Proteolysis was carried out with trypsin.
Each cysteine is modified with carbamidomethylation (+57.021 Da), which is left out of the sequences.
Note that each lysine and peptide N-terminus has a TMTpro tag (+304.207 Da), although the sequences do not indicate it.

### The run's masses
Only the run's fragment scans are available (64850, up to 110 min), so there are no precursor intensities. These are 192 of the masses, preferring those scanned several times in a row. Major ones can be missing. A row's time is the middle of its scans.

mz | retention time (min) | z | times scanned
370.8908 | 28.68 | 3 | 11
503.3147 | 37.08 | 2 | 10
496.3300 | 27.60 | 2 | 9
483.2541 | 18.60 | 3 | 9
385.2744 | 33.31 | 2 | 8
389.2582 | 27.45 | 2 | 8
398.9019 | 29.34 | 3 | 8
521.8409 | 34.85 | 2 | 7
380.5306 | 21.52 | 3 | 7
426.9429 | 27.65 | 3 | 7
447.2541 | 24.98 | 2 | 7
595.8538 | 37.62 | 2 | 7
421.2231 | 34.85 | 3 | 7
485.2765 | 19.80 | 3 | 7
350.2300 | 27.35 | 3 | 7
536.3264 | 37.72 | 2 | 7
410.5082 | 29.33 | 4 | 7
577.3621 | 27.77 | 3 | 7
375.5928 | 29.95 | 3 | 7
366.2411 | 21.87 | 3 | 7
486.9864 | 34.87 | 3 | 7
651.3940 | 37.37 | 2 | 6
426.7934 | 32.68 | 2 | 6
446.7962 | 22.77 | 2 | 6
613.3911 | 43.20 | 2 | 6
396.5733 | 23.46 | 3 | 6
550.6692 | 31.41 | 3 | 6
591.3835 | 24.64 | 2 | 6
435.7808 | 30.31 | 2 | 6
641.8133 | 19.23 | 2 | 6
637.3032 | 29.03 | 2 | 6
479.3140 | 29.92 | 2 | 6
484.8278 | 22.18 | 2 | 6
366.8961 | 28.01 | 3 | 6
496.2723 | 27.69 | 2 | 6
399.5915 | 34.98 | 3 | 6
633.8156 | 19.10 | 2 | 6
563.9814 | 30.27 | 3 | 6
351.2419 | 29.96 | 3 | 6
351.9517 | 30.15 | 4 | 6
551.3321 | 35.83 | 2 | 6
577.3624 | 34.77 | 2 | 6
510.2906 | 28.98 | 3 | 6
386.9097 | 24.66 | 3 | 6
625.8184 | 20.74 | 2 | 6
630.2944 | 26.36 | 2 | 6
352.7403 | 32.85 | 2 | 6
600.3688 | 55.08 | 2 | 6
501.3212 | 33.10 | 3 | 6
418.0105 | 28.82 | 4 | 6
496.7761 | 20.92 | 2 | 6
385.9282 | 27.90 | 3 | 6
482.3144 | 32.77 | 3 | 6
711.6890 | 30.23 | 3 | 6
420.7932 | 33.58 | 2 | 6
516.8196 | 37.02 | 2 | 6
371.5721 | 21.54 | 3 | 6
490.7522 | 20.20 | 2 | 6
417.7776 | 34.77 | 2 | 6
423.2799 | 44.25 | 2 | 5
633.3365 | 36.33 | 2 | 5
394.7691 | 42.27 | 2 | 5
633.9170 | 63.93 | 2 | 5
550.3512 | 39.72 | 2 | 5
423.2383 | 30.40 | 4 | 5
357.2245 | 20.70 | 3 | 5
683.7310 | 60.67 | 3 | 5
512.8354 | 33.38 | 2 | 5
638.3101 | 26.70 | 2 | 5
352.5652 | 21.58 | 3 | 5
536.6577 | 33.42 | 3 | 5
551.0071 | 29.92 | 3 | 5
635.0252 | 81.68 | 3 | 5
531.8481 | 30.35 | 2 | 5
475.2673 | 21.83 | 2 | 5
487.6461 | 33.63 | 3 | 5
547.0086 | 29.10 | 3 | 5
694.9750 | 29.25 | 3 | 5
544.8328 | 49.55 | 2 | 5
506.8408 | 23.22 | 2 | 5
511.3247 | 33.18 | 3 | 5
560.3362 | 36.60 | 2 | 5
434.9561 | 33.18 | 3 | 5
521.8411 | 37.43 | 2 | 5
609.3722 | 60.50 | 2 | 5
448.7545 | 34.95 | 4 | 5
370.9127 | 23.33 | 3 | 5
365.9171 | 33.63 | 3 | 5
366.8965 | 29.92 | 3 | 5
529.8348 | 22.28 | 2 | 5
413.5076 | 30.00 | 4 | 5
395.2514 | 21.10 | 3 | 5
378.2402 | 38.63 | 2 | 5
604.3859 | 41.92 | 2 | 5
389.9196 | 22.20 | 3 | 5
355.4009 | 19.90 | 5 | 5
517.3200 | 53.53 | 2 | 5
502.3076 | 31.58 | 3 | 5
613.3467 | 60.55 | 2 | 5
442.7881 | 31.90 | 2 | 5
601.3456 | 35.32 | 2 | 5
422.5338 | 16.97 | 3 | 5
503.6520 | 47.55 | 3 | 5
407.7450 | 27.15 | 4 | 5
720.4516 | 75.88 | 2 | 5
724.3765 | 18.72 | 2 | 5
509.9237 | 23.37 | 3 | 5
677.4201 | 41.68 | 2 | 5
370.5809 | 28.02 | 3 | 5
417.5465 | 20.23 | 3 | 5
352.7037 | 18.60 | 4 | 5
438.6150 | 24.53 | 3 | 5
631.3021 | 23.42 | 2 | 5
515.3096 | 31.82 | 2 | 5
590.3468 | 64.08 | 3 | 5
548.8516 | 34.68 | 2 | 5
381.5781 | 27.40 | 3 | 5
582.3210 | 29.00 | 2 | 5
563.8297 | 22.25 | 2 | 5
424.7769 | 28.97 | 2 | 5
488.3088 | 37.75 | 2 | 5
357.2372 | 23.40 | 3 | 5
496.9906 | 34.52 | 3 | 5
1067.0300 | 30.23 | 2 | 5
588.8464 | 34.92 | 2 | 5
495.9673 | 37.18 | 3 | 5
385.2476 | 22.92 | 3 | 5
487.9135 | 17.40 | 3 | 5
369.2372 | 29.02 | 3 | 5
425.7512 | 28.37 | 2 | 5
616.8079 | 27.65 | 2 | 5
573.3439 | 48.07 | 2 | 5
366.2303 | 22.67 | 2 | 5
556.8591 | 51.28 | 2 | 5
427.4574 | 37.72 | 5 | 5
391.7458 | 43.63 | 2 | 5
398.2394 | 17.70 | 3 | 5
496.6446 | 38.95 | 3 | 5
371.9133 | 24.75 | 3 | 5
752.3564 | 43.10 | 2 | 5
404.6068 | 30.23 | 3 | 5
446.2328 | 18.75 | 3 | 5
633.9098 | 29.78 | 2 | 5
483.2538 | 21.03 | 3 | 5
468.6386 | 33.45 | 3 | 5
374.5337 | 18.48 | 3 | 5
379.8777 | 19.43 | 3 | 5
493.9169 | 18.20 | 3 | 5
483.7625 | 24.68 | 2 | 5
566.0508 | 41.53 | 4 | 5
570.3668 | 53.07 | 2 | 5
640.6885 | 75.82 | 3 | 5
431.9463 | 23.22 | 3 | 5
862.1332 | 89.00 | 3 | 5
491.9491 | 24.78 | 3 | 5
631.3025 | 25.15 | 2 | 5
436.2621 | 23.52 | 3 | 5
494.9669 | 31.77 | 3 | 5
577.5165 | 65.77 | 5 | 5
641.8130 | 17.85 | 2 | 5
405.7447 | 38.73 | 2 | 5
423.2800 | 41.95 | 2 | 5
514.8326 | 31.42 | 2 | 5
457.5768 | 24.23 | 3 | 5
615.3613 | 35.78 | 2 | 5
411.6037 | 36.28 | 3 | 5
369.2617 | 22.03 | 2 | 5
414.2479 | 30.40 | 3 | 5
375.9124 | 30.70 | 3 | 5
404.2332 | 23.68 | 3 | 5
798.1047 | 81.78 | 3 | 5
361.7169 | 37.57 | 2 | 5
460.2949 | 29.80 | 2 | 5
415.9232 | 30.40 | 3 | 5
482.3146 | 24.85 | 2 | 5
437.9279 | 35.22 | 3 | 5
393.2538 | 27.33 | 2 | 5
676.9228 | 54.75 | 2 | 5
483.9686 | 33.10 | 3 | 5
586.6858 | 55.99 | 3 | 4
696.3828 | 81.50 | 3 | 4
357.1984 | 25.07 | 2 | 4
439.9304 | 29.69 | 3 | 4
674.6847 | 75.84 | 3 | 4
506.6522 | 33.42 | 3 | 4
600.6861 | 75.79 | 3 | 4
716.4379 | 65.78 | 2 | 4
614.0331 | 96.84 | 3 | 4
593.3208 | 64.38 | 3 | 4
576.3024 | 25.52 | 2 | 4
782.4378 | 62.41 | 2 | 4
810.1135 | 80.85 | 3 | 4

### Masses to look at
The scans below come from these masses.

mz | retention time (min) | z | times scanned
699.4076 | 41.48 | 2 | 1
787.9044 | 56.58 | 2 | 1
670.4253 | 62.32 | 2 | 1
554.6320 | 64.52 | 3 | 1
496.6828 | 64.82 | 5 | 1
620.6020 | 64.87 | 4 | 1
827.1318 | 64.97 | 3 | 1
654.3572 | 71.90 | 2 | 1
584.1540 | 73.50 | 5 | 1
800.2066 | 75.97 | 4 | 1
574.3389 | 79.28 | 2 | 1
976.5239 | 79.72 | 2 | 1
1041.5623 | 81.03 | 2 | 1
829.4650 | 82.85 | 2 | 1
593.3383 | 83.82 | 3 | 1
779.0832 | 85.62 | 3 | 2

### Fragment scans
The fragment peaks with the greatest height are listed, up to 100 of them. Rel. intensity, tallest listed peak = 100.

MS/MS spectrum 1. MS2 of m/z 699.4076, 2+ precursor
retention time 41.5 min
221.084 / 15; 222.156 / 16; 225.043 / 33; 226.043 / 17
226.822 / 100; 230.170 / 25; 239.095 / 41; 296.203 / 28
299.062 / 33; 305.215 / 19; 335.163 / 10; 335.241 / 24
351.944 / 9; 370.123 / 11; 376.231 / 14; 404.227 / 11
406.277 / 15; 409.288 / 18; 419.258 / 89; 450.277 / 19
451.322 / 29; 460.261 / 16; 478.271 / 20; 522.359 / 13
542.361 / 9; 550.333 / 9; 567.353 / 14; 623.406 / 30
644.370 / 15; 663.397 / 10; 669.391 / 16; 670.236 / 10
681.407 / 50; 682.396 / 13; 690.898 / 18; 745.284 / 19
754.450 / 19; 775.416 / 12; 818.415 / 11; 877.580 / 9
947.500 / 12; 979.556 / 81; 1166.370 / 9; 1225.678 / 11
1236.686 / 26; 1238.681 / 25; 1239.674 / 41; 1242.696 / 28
Putative peptide: NPQMTAK
Confidence in the match: 98%
Annotation:
419.258	b1
979.556	y6
623.406	y3
451.322	y1
754.450	y4
305.215	tag ion
690.898	p-NH3^2
644.370	b3
522.359	y2
947.500	b6
775.416	b4

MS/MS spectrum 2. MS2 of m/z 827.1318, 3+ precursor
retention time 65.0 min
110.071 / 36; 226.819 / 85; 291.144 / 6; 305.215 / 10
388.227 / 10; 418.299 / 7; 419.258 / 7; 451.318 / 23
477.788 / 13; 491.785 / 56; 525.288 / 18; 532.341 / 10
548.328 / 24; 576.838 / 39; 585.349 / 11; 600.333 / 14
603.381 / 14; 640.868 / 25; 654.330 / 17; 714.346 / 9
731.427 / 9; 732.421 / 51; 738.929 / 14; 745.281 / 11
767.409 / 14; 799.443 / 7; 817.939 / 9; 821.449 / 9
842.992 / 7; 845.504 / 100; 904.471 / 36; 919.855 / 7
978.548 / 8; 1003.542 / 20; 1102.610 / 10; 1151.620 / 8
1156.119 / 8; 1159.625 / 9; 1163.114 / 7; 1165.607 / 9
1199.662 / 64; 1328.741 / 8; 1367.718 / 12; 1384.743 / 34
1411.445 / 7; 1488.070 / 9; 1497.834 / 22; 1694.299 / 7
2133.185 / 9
Putative peptide: NLAELHIGQPVVHLEHGVGR
Confidence in the match: 99%
Annotation:
845.504	b5
1199.662	y11
491.785	b6^2
732.421	b4
576.838	b8^2
110.071	Imm-H
904.471	y8
1384.743	y13
640.868	b9^2
548.328	b7^2
1497.834	y14
1003.542	y9
525.288	y5
654.330	y6
767.409	y7
738.929	b11^2
600.333	y11^2
603.381	b3
1367.718	y13-NH3
305.215	tag ion
1102.610	y10
388.227	y4
532.341	b2
821.449	p-NH3^3
817.939	y15^2
419.258	b1

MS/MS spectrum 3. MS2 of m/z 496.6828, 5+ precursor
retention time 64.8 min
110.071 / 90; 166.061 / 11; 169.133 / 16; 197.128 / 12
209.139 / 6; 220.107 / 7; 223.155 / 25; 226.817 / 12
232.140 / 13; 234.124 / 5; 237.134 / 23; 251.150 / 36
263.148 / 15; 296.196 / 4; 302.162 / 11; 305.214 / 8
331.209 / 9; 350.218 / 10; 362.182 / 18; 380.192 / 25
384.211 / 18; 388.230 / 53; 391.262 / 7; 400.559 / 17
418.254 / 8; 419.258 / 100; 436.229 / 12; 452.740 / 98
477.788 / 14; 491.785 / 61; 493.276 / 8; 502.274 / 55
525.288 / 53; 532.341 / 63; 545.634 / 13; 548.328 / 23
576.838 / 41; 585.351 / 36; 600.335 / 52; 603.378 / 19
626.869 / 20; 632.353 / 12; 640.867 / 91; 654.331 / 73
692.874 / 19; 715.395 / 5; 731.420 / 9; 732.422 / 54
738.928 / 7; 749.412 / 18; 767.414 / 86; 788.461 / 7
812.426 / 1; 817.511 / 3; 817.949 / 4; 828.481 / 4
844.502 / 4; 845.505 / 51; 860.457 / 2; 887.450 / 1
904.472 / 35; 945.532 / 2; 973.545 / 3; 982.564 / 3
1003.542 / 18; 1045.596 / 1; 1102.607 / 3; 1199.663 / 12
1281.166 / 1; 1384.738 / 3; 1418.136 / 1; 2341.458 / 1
The same neutral mass as scan 2, in a different charge state and at about the same time. Shared peaks include that scan's y7, y8, y9, y10, y11, y11^2, y13 and y15^2.
Putative peptide: NLAELHIGQPVVHLEHGVGR
Confidence in the match: 99%
Annotation:
419.258	b1
452.740	y8^2
640.867	b9^2
110.071	Imm-H
767.414	y7
654.331	y6
532.341	b2
491.785	b6^2
502.274	y9^2
732.422	b4
525.288	y5
388.230	y4
600.335	y11^2
845.505	b5
576.838	b8^2
251.150	int LH
904.472	y8
223.155	int LH-CO
380.192	int ELH
237.134	int VH
548.328	b7^2
603.378	b3
692.874	y13^2
384.211	y7^2
1003.542	y9
362.182	int ELH-H2O
749.412	y14^2
400.559	y11^3
169.133	int PV-CO
263.148	y5^2
545.634	y15^3
232.140	y2
632.353	b9-NH3^2
1199.663	y11
197.128	int PV
436.229	int HIGQ
302.162	y8^3
350.218	int VHL
331.209	y3
493.276	p-NH3^5
305.214	tag ion
391.262	a1
738.928	b11^2
788.461	b12^2
209.139	int VH-CO
715.395	b4-NH3
296.196	int PVV
817.949	y15^2
828.481	b5-NH3
982.564	b6
1102.607	y10
817.511	a5
1384.738	y13
887.450	y8-NH3

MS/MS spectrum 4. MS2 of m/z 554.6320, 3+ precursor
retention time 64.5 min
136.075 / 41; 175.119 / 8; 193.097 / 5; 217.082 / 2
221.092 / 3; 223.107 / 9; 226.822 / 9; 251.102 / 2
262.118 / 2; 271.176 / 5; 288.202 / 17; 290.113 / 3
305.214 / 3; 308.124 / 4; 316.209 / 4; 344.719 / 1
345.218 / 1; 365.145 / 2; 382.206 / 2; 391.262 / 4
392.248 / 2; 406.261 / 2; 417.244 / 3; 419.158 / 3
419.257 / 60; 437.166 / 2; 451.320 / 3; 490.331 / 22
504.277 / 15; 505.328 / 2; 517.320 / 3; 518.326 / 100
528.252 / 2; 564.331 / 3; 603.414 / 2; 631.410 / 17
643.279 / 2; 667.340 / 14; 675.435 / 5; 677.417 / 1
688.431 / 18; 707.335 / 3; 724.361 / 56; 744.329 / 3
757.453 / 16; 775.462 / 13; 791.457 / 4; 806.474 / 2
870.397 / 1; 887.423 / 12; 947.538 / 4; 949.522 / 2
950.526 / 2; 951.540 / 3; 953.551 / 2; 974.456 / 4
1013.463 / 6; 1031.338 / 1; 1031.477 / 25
Putative peptide: NVLGSYGYSEIR
Confidence in the match: 99%
Annotation:
518.326	b2
419.257	b1
724.361	y6
136.075	Imm-Y
1031.477	y9
490.331	a2
688.431	b4
631.410	b3
288.202	y2
757.453	b5-H2O
504.277	y4
667.340	y5
775.462	b5
887.423	y7
223.107	int SY-CO
175.119	y1
1013.463	y9-H2O
193.097	int YG-CO
271.176	y2-NH3
391.262	a1
974.456	y8
308.124	int GSY
707.335	y6-NH3
305.214	tag ion
417.244	y3
221.092	int YG
290.113	int GSY-H2O
217.082	int SE
251.102	int SY
437.166	int GYSE
603.414	a3
365.145	int GSYG
870.397	y7-NH3

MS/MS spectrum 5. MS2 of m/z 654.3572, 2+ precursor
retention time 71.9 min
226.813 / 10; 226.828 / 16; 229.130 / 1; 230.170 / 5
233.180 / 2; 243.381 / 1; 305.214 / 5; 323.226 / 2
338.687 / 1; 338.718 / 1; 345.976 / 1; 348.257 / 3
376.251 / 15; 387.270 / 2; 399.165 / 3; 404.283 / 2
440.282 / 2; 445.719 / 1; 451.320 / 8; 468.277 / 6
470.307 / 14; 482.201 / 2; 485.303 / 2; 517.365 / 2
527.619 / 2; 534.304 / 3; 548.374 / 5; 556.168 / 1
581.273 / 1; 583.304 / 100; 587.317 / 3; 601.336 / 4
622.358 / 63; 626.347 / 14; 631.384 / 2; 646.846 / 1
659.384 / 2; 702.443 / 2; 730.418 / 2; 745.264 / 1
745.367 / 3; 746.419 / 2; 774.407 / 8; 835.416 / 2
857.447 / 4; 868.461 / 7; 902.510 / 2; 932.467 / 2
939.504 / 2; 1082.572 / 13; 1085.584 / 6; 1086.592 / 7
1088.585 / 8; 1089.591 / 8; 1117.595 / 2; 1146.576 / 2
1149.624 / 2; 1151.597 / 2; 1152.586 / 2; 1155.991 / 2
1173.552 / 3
Putative peptide: APWDM[+15.9949]VLR
Confidence in the match: 90%
Annotation:
622.358	p-CH4SO^2
376.251	b1
470.307	y4-CH4SO
774.407	b4
868.461	y7-CH4SO
305.214	tag ion
857.447	b5-CH4SO
348.257	a1
534.304	y4
932.467	y7
659.384	b3
746.419	a4
835.416	y6
387.270	y3
631.384	a3

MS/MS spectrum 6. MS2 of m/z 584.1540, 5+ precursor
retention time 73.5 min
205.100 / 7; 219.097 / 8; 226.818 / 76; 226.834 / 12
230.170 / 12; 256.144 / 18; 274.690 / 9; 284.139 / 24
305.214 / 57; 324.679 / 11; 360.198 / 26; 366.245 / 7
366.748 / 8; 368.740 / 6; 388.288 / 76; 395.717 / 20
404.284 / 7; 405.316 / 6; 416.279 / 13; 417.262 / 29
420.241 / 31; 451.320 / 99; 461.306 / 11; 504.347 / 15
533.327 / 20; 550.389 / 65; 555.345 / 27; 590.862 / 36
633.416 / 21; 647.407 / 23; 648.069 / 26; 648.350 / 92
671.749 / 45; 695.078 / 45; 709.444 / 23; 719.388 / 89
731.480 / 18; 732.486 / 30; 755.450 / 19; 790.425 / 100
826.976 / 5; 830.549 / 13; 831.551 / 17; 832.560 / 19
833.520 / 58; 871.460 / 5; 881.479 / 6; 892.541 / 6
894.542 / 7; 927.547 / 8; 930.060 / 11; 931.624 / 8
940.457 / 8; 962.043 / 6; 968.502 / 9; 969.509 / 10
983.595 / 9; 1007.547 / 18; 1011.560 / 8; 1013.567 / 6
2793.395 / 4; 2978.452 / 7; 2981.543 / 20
Putative peptide: DLDAALAKDEKPWVK isolated at M+1
Confidence in the match: 99%
Annotation:
790.425	b5
451.320	y1
648.350	b3
719.388	b4
550.389	y2
833.520	y4
305.214	tag ion
695.078	b11^3
671.749	y9^3
420.241	b1
417.262	y4^2
648.069	y8^3
284.139	int PW
709.444	y10^3
633.416	y5^2
533.327	b2
755.450	y7^2
256.144	int PW-CO
504.347	int AK
368.740	y3^2

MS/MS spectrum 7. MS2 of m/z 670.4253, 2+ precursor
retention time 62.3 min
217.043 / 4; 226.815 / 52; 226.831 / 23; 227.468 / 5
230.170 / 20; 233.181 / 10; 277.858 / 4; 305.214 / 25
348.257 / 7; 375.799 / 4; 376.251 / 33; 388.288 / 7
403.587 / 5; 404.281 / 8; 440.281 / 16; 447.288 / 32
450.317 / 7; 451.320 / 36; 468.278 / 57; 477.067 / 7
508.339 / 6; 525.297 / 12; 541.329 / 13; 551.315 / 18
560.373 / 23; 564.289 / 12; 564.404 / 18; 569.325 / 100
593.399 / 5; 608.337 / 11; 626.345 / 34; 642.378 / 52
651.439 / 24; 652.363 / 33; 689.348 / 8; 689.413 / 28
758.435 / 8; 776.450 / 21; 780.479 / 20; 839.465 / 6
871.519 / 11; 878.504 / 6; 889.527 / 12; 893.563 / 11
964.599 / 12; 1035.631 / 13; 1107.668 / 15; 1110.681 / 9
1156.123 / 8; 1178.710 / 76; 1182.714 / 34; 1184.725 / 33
Putative peptide: AALESLK
Confidence in the match: 99%
Annotation:
451.320	y1
376.251	b1
447.288	b2
689.413	b4
305.214	tag ion
651.439	y3
560.373	b3
776.450	b5
780.479	y4
564.404	y2
964.599	y6
889.527	b6
893.563	y5
871.519	b6-H2O
758.435	b5-H2O
348.257	a1

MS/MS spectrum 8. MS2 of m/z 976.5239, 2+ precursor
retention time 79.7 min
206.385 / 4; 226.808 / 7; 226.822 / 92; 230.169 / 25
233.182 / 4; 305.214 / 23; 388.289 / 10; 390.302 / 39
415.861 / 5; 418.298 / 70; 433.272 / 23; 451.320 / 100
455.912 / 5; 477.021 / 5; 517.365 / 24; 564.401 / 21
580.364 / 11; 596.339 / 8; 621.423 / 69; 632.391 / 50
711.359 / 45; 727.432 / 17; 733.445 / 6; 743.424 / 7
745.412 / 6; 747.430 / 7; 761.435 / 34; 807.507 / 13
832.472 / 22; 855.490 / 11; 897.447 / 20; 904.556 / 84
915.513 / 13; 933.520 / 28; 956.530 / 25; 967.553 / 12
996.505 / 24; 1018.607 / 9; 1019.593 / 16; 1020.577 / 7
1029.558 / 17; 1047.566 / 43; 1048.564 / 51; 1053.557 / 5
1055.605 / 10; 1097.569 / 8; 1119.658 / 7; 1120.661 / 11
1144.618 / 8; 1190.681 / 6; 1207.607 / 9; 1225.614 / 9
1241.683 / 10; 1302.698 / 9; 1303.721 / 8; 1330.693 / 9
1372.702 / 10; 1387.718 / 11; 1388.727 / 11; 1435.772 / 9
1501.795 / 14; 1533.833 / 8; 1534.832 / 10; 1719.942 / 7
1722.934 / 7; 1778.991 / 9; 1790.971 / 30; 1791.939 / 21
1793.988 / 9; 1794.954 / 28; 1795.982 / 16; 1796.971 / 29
Putative peptide: QYDWVTQFEK
Confidence in the match: 99%
Annotation:
451.320	y1
711.359	b3
956.530	y5
996.505	b5
433.272	b1
305.214	tag ion
897.447	b4
727.432	y3
580.364	y2
855.490	y4
1241.683	y7
1372.702	b8
1055.605	y6
1225.614	b7
1207.607	b7-H2O
1097.569	b6
596.339	b2
Likely also present: IVDEATNPWGIK, charge 2, m/z 976.06; its peaks: b2 517.365, y2 564.401, y3 621.423, b3 632.391, b4 761.435, y4 807.507, b5 832.472, y5 904.556, b6 933.520, b7 1047.566, b8 1144.618, y8 1190.681, b9 1330.693, b10 1387.718

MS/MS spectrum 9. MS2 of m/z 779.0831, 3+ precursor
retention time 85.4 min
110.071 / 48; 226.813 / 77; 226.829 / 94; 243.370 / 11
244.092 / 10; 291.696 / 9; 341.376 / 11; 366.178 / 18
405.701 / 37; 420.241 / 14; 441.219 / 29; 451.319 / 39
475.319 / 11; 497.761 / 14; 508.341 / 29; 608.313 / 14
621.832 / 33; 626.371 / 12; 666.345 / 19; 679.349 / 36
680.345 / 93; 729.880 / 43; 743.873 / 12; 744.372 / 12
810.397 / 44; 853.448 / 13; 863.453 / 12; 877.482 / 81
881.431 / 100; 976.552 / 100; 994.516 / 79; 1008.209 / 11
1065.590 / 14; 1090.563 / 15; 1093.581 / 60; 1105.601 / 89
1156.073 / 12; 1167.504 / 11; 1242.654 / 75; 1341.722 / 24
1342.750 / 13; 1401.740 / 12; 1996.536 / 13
Putative peptide: DFNEALVHQ[+0.9840]VVVAYAAGAR
Confidence in the match: 99%
Annotation:
881.431	b5
976.552	y10
680.345	b9^2
1105.601	y11
877.482	y9
994.516	b6
1242.654	y12
1093.581	b7
110.071	Imm-H
810.397	b4
729.880	b10^2
679.349	y7
621.832	y12^2
1341.722	y13
366.178	int VHQ[+0.9840]
1065.590	a7
420.241	b1
608.313	y6
244.092	int NE

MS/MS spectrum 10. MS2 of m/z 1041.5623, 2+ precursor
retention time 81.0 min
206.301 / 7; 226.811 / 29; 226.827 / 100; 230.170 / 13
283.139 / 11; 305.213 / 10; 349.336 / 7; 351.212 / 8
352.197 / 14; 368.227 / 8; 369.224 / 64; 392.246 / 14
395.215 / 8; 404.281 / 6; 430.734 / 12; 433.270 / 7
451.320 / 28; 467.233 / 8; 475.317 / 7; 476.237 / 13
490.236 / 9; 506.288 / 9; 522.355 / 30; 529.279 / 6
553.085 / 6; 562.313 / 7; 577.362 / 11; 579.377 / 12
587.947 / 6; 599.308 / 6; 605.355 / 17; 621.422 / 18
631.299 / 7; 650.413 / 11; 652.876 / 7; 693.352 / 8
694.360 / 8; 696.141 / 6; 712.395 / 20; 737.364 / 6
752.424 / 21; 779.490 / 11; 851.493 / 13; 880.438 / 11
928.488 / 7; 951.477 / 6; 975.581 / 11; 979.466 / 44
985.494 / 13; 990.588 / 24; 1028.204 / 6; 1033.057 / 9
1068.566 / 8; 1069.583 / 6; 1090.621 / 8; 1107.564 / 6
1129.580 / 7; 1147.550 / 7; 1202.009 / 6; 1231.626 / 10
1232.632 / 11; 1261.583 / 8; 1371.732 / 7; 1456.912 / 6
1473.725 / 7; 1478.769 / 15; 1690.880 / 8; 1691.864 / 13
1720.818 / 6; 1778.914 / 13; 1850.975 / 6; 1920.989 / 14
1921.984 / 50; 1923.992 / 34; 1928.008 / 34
Putative peptide: SGGVFVYNLEITEPPR
Confidence in the match: 99%
Annotation:
369.224	y3
752.424	b5
712.395	y6
605.355	b4
392.246	b1
352.197	y3-NH3
851.493	b6
1232.632	y10 M+1
577.362	a4
305.213	tag ion
1231.626	y10
1033.057	p-NH3^2
506.288	b3
1690.880	y15
1068.566	y9
351.212	y3-H2O
599.308	y5

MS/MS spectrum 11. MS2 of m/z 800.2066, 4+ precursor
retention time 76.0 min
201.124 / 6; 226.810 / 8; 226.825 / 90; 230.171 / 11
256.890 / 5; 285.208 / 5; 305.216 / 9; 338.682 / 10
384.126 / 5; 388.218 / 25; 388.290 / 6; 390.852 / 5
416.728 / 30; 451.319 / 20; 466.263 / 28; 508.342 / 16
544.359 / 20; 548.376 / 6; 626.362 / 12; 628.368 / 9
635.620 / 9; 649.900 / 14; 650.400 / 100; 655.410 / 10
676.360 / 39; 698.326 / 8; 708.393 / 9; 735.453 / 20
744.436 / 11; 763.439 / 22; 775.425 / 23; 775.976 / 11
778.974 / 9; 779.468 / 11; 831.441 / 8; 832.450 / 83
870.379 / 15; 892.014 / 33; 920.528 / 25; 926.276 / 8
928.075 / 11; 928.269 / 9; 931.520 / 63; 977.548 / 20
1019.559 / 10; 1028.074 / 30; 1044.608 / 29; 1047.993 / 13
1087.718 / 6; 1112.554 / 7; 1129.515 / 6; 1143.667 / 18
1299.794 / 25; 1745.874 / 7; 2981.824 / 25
Putative peptide: NEGAVGVIVTNGPESGLPDKFGK
Confidence in the match: 99%
Annotation:
650.400	y6^2
832.450	b6
931.520	b7
676.360	b4
892.014	y11^2
1028.074	y14^2
1044.608	b8
1299.794	y6
920.528	y12^2
775.425	b5
977.548	y13^2
451.319	y1
735.453	y8^2
544.359	y4^2
1143.667	b9
508.342	y2
655.410	y3
1019.559	y14-NH3^2
778.974	y9^2
305.216	tag ion
1087.718	y4
201.124	int VT

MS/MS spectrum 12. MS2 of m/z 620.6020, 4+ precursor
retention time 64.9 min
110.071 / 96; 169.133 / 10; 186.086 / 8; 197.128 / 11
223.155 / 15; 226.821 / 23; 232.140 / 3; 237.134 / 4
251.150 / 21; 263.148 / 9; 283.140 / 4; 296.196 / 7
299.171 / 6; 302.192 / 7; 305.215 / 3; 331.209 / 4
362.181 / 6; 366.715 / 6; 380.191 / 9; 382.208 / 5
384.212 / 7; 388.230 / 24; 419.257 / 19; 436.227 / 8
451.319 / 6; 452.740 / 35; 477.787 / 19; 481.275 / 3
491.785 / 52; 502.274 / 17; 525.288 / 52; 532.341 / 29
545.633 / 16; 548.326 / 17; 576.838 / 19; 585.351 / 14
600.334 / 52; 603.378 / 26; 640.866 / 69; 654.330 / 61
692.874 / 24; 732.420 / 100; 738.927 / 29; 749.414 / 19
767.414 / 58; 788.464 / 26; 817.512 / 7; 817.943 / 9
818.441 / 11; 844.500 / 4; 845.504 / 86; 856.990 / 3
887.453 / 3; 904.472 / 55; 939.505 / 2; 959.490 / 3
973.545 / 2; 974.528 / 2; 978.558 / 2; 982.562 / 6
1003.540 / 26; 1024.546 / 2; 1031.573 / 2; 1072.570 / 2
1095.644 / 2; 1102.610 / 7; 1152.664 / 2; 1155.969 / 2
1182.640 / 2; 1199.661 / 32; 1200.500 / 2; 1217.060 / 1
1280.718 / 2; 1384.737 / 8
The same neutral mass as scan 3, in a different charge state and at about the same time. The peaks in common include scan 3's y10, y11, y11^2, y13, y13^2, y14^2, y15^2 and y15^3.
Putative peptide: NLAELHIGQPVVHLEHGVGR
Confidence in the match: 99%
Annotation:
732.420	b4
110.071	Imm-H
845.504	b5
640.866	b9^2
654.330	y6
767.414	y7
904.472	y8
525.288	y5
491.785	b6^2
600.334	y11^2
452.740	y8^2
1199.661	y11
532.341	b2
738.927	b11^2
603.378	b3
1003.540	y9
788.464	b12^2
388.230	y4
692.874	y13^2
251.150	int LH
419.257	b1
576.838	b8^2
749.414	y14^2
502.274	y9^2
548.326	b7^2
545.633	y15^3
223.155	int LH-CO
197.128	int PV
818.441	y15^2 M+1
169.133	int PV-CO
817.943	y15^2
380.191	int ELH
263.148	y5^2
436.227	int HIGQ
1384.737	y13
186.086	int GQ
817.512	a5
296.196	int PVV
384.212	y7^2
1102.610	y10
982.562	b6
362.181	int ELH-H2O
299.171	int IGQ
382.208	int GQPV
283.140	int GQP
237.134	int VH
331.209	y3
305.215	tag ion
887.453	y8-NH3
856.990	b13^2
232.140	y2
1152.664	b8
974.528	y18^2
1095.644	b7
1280.718	b9
1182.640	y11-NH3

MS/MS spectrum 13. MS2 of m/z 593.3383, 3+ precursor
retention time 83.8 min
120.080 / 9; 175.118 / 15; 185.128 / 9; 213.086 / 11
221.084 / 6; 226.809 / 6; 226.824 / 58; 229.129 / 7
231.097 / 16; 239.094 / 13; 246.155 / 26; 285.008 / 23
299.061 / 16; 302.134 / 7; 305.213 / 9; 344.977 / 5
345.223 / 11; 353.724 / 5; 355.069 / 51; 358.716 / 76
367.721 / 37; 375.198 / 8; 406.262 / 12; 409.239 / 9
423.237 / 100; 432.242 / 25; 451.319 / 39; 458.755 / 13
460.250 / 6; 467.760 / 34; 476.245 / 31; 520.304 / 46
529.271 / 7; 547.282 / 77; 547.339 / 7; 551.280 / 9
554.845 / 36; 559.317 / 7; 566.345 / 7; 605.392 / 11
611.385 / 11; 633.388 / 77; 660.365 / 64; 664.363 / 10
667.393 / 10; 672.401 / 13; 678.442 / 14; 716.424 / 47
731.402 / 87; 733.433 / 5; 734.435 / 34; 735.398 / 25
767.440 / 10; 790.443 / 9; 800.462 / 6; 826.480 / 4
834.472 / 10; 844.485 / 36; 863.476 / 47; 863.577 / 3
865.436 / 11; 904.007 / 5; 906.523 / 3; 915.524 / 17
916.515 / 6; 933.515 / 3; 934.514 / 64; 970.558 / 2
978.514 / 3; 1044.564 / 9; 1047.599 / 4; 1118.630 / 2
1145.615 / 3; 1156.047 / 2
Putative peptide: TGGLTEALALATEAR
Confidence in the match: 99%
Annotation:
731.402	y7
633.388	b4
547.282	y5
660.365	y6
934.514	b7
863.476	b6
716.424	b5-H2O
520.304	b3
844.485	y8
734.435	b5
476.245	y4
246.155	y2
915.524	y9
231.097	int TE
175.118	y1
406.262	b1
213.086	int TE-H2O
605.392	a4
1044.564	y10
185.128	int AL
305.213	tag ion
375.198	y3
302.134	int TEA
529.271	y5-H2O
229.129	y2-NH3
1047.599	b8
826.480	y8-H2O
906.523	a7
1145.615	y11
1118.630	b9

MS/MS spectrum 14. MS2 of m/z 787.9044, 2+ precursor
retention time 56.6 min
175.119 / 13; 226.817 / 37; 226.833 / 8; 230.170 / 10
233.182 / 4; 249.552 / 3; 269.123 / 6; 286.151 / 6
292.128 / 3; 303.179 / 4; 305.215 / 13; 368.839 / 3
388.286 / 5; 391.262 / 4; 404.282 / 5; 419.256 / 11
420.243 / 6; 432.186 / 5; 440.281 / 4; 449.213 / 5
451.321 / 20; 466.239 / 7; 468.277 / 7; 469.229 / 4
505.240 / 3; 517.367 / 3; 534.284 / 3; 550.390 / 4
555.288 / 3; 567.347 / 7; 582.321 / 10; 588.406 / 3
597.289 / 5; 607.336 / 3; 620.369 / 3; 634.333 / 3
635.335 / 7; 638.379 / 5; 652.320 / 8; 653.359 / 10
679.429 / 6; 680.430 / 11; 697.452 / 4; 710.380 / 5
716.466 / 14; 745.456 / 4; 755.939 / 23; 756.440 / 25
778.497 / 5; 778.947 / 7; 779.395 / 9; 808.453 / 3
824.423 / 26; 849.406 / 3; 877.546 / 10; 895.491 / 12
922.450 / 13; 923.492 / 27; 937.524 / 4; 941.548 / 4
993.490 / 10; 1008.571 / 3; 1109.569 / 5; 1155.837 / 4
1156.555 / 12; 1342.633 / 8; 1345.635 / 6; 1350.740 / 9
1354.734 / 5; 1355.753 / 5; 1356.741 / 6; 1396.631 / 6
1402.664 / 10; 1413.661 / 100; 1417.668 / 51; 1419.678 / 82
Putative peptide: NYAGNVWYQR
Confidence in the match: 99%
Annotation:
923.492	b6
824.423	b5
175.119	y1
305.215	tag ion
922.450	y7
1156.555	y9
895.491	a6
419.256	b1
582.321	b2
653.359	b3
993.490	y8
779.395	p-NH3^2
652.320	y4
466.239	y3
286.151	y2-NH3
1109.569	b7
710.380	b4
449.213	y3-NH3
391.262	a1
303.179	y2
292.128	int YAG

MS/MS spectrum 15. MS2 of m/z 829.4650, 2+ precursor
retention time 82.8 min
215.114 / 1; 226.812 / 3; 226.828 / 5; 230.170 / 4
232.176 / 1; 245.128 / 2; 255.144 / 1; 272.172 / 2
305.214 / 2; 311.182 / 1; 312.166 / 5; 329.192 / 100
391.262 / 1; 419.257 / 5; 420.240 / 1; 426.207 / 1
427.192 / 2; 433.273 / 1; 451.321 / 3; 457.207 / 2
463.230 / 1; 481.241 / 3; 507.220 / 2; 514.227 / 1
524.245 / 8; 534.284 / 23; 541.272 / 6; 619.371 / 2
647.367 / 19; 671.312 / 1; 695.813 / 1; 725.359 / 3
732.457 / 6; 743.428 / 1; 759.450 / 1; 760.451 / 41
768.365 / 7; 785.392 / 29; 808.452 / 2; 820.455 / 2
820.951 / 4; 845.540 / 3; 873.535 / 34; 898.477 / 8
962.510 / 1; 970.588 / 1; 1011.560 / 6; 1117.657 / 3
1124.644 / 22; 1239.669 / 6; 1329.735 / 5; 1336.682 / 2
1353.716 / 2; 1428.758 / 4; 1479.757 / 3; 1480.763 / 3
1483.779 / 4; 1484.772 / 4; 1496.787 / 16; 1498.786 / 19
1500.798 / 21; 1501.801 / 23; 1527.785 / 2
Putative peptide: NDLLIPFPDGPR
Confidence in the match: 99%
Annotation:
329.192	y3
760.451	b4
873.535	b5
785.392	y7
534.284	b2
1124.644	y10
647.367	b3
898.477	y8
524.245	y5-NH3
768.365	y7-NH3
1011.560	y9
732.457	a4
1239.669	y11
541.272	y5
1329.735	b9
312.166	y3-NH3
419.257	b1
820.951	p-NH3^2
1117.657	b7
845.540	a5
619.371	a3
305.214	tag ion
245.128	int PF
820.455	p-H2O^2
427.192	y4-NH3
272.172	y2
457.207	int PFPD
255.144	y2-NH3
311.182	y3-H2O
426.207	y4-H2O
391.262	a1
514.227	int PFPDG
743.428	b4-NH3
970.588	b6
671.312	y6-NH3

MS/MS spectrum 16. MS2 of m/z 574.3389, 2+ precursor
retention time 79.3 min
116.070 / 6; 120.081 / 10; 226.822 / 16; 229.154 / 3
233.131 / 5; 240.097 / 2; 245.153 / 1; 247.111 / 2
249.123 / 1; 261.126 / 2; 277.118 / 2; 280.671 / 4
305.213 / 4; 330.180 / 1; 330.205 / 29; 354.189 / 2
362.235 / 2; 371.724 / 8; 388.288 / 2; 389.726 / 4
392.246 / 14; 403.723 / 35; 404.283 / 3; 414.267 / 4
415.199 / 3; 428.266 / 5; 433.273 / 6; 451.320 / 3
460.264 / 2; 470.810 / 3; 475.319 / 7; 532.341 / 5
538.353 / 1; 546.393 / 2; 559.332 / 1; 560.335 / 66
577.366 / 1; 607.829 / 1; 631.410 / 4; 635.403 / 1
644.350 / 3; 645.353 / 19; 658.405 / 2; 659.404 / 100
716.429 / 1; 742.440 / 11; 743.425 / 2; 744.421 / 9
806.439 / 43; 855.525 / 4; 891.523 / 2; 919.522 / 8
Putative peptide: SPAVM[+15.9949]LLP
Confidence in the match: 99%
Annotation:
659.404	b4
560.335	b3
806.439	b5
392.246	b1
742.440	b5-CH4SO
919.522	b6
116.070	y1
532.341	a3
233.131	int M[+15.9949]L-CO
631.410	a4
855.525	b6-CH4SO
305.213	tag ion
415.199	int PAVM[+15.9949]
229.154	y2
891.523	a6
247.111	int VM[+15.9949]
261.126	int M[+15.9949]L

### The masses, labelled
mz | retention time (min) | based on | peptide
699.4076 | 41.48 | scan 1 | NPQMTAK
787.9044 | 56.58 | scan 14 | NYAGNVWYQR
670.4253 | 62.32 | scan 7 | AALESLK
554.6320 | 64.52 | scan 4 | NVLGSYGYSEIR
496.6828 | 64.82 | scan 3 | NLAELHIGQPVVHLEHGVGR
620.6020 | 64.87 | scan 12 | NLAELHIGQPVVHLEHGVGR
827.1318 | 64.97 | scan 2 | NLAELHIGQPVVHLEHGVGR
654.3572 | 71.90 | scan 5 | APWDM[+15.9949]VLR
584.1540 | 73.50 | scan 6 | DLDAALAKDEKPWVK isolated at M+1
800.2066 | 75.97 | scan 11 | NEGAVGVIVTNGPESGLPDKFGK
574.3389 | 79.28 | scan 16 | SPAVM[+15.9949]LLP
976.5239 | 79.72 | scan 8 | QYDWVTQFEK
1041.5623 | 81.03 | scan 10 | SGGVFVYNLEITEPPR
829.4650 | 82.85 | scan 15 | NDLLIPFPDGPR
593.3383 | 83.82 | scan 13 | TGGLTEALALATEAR
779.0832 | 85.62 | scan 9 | DFNEALVHQ[+0.9840]VVVAYAAGAR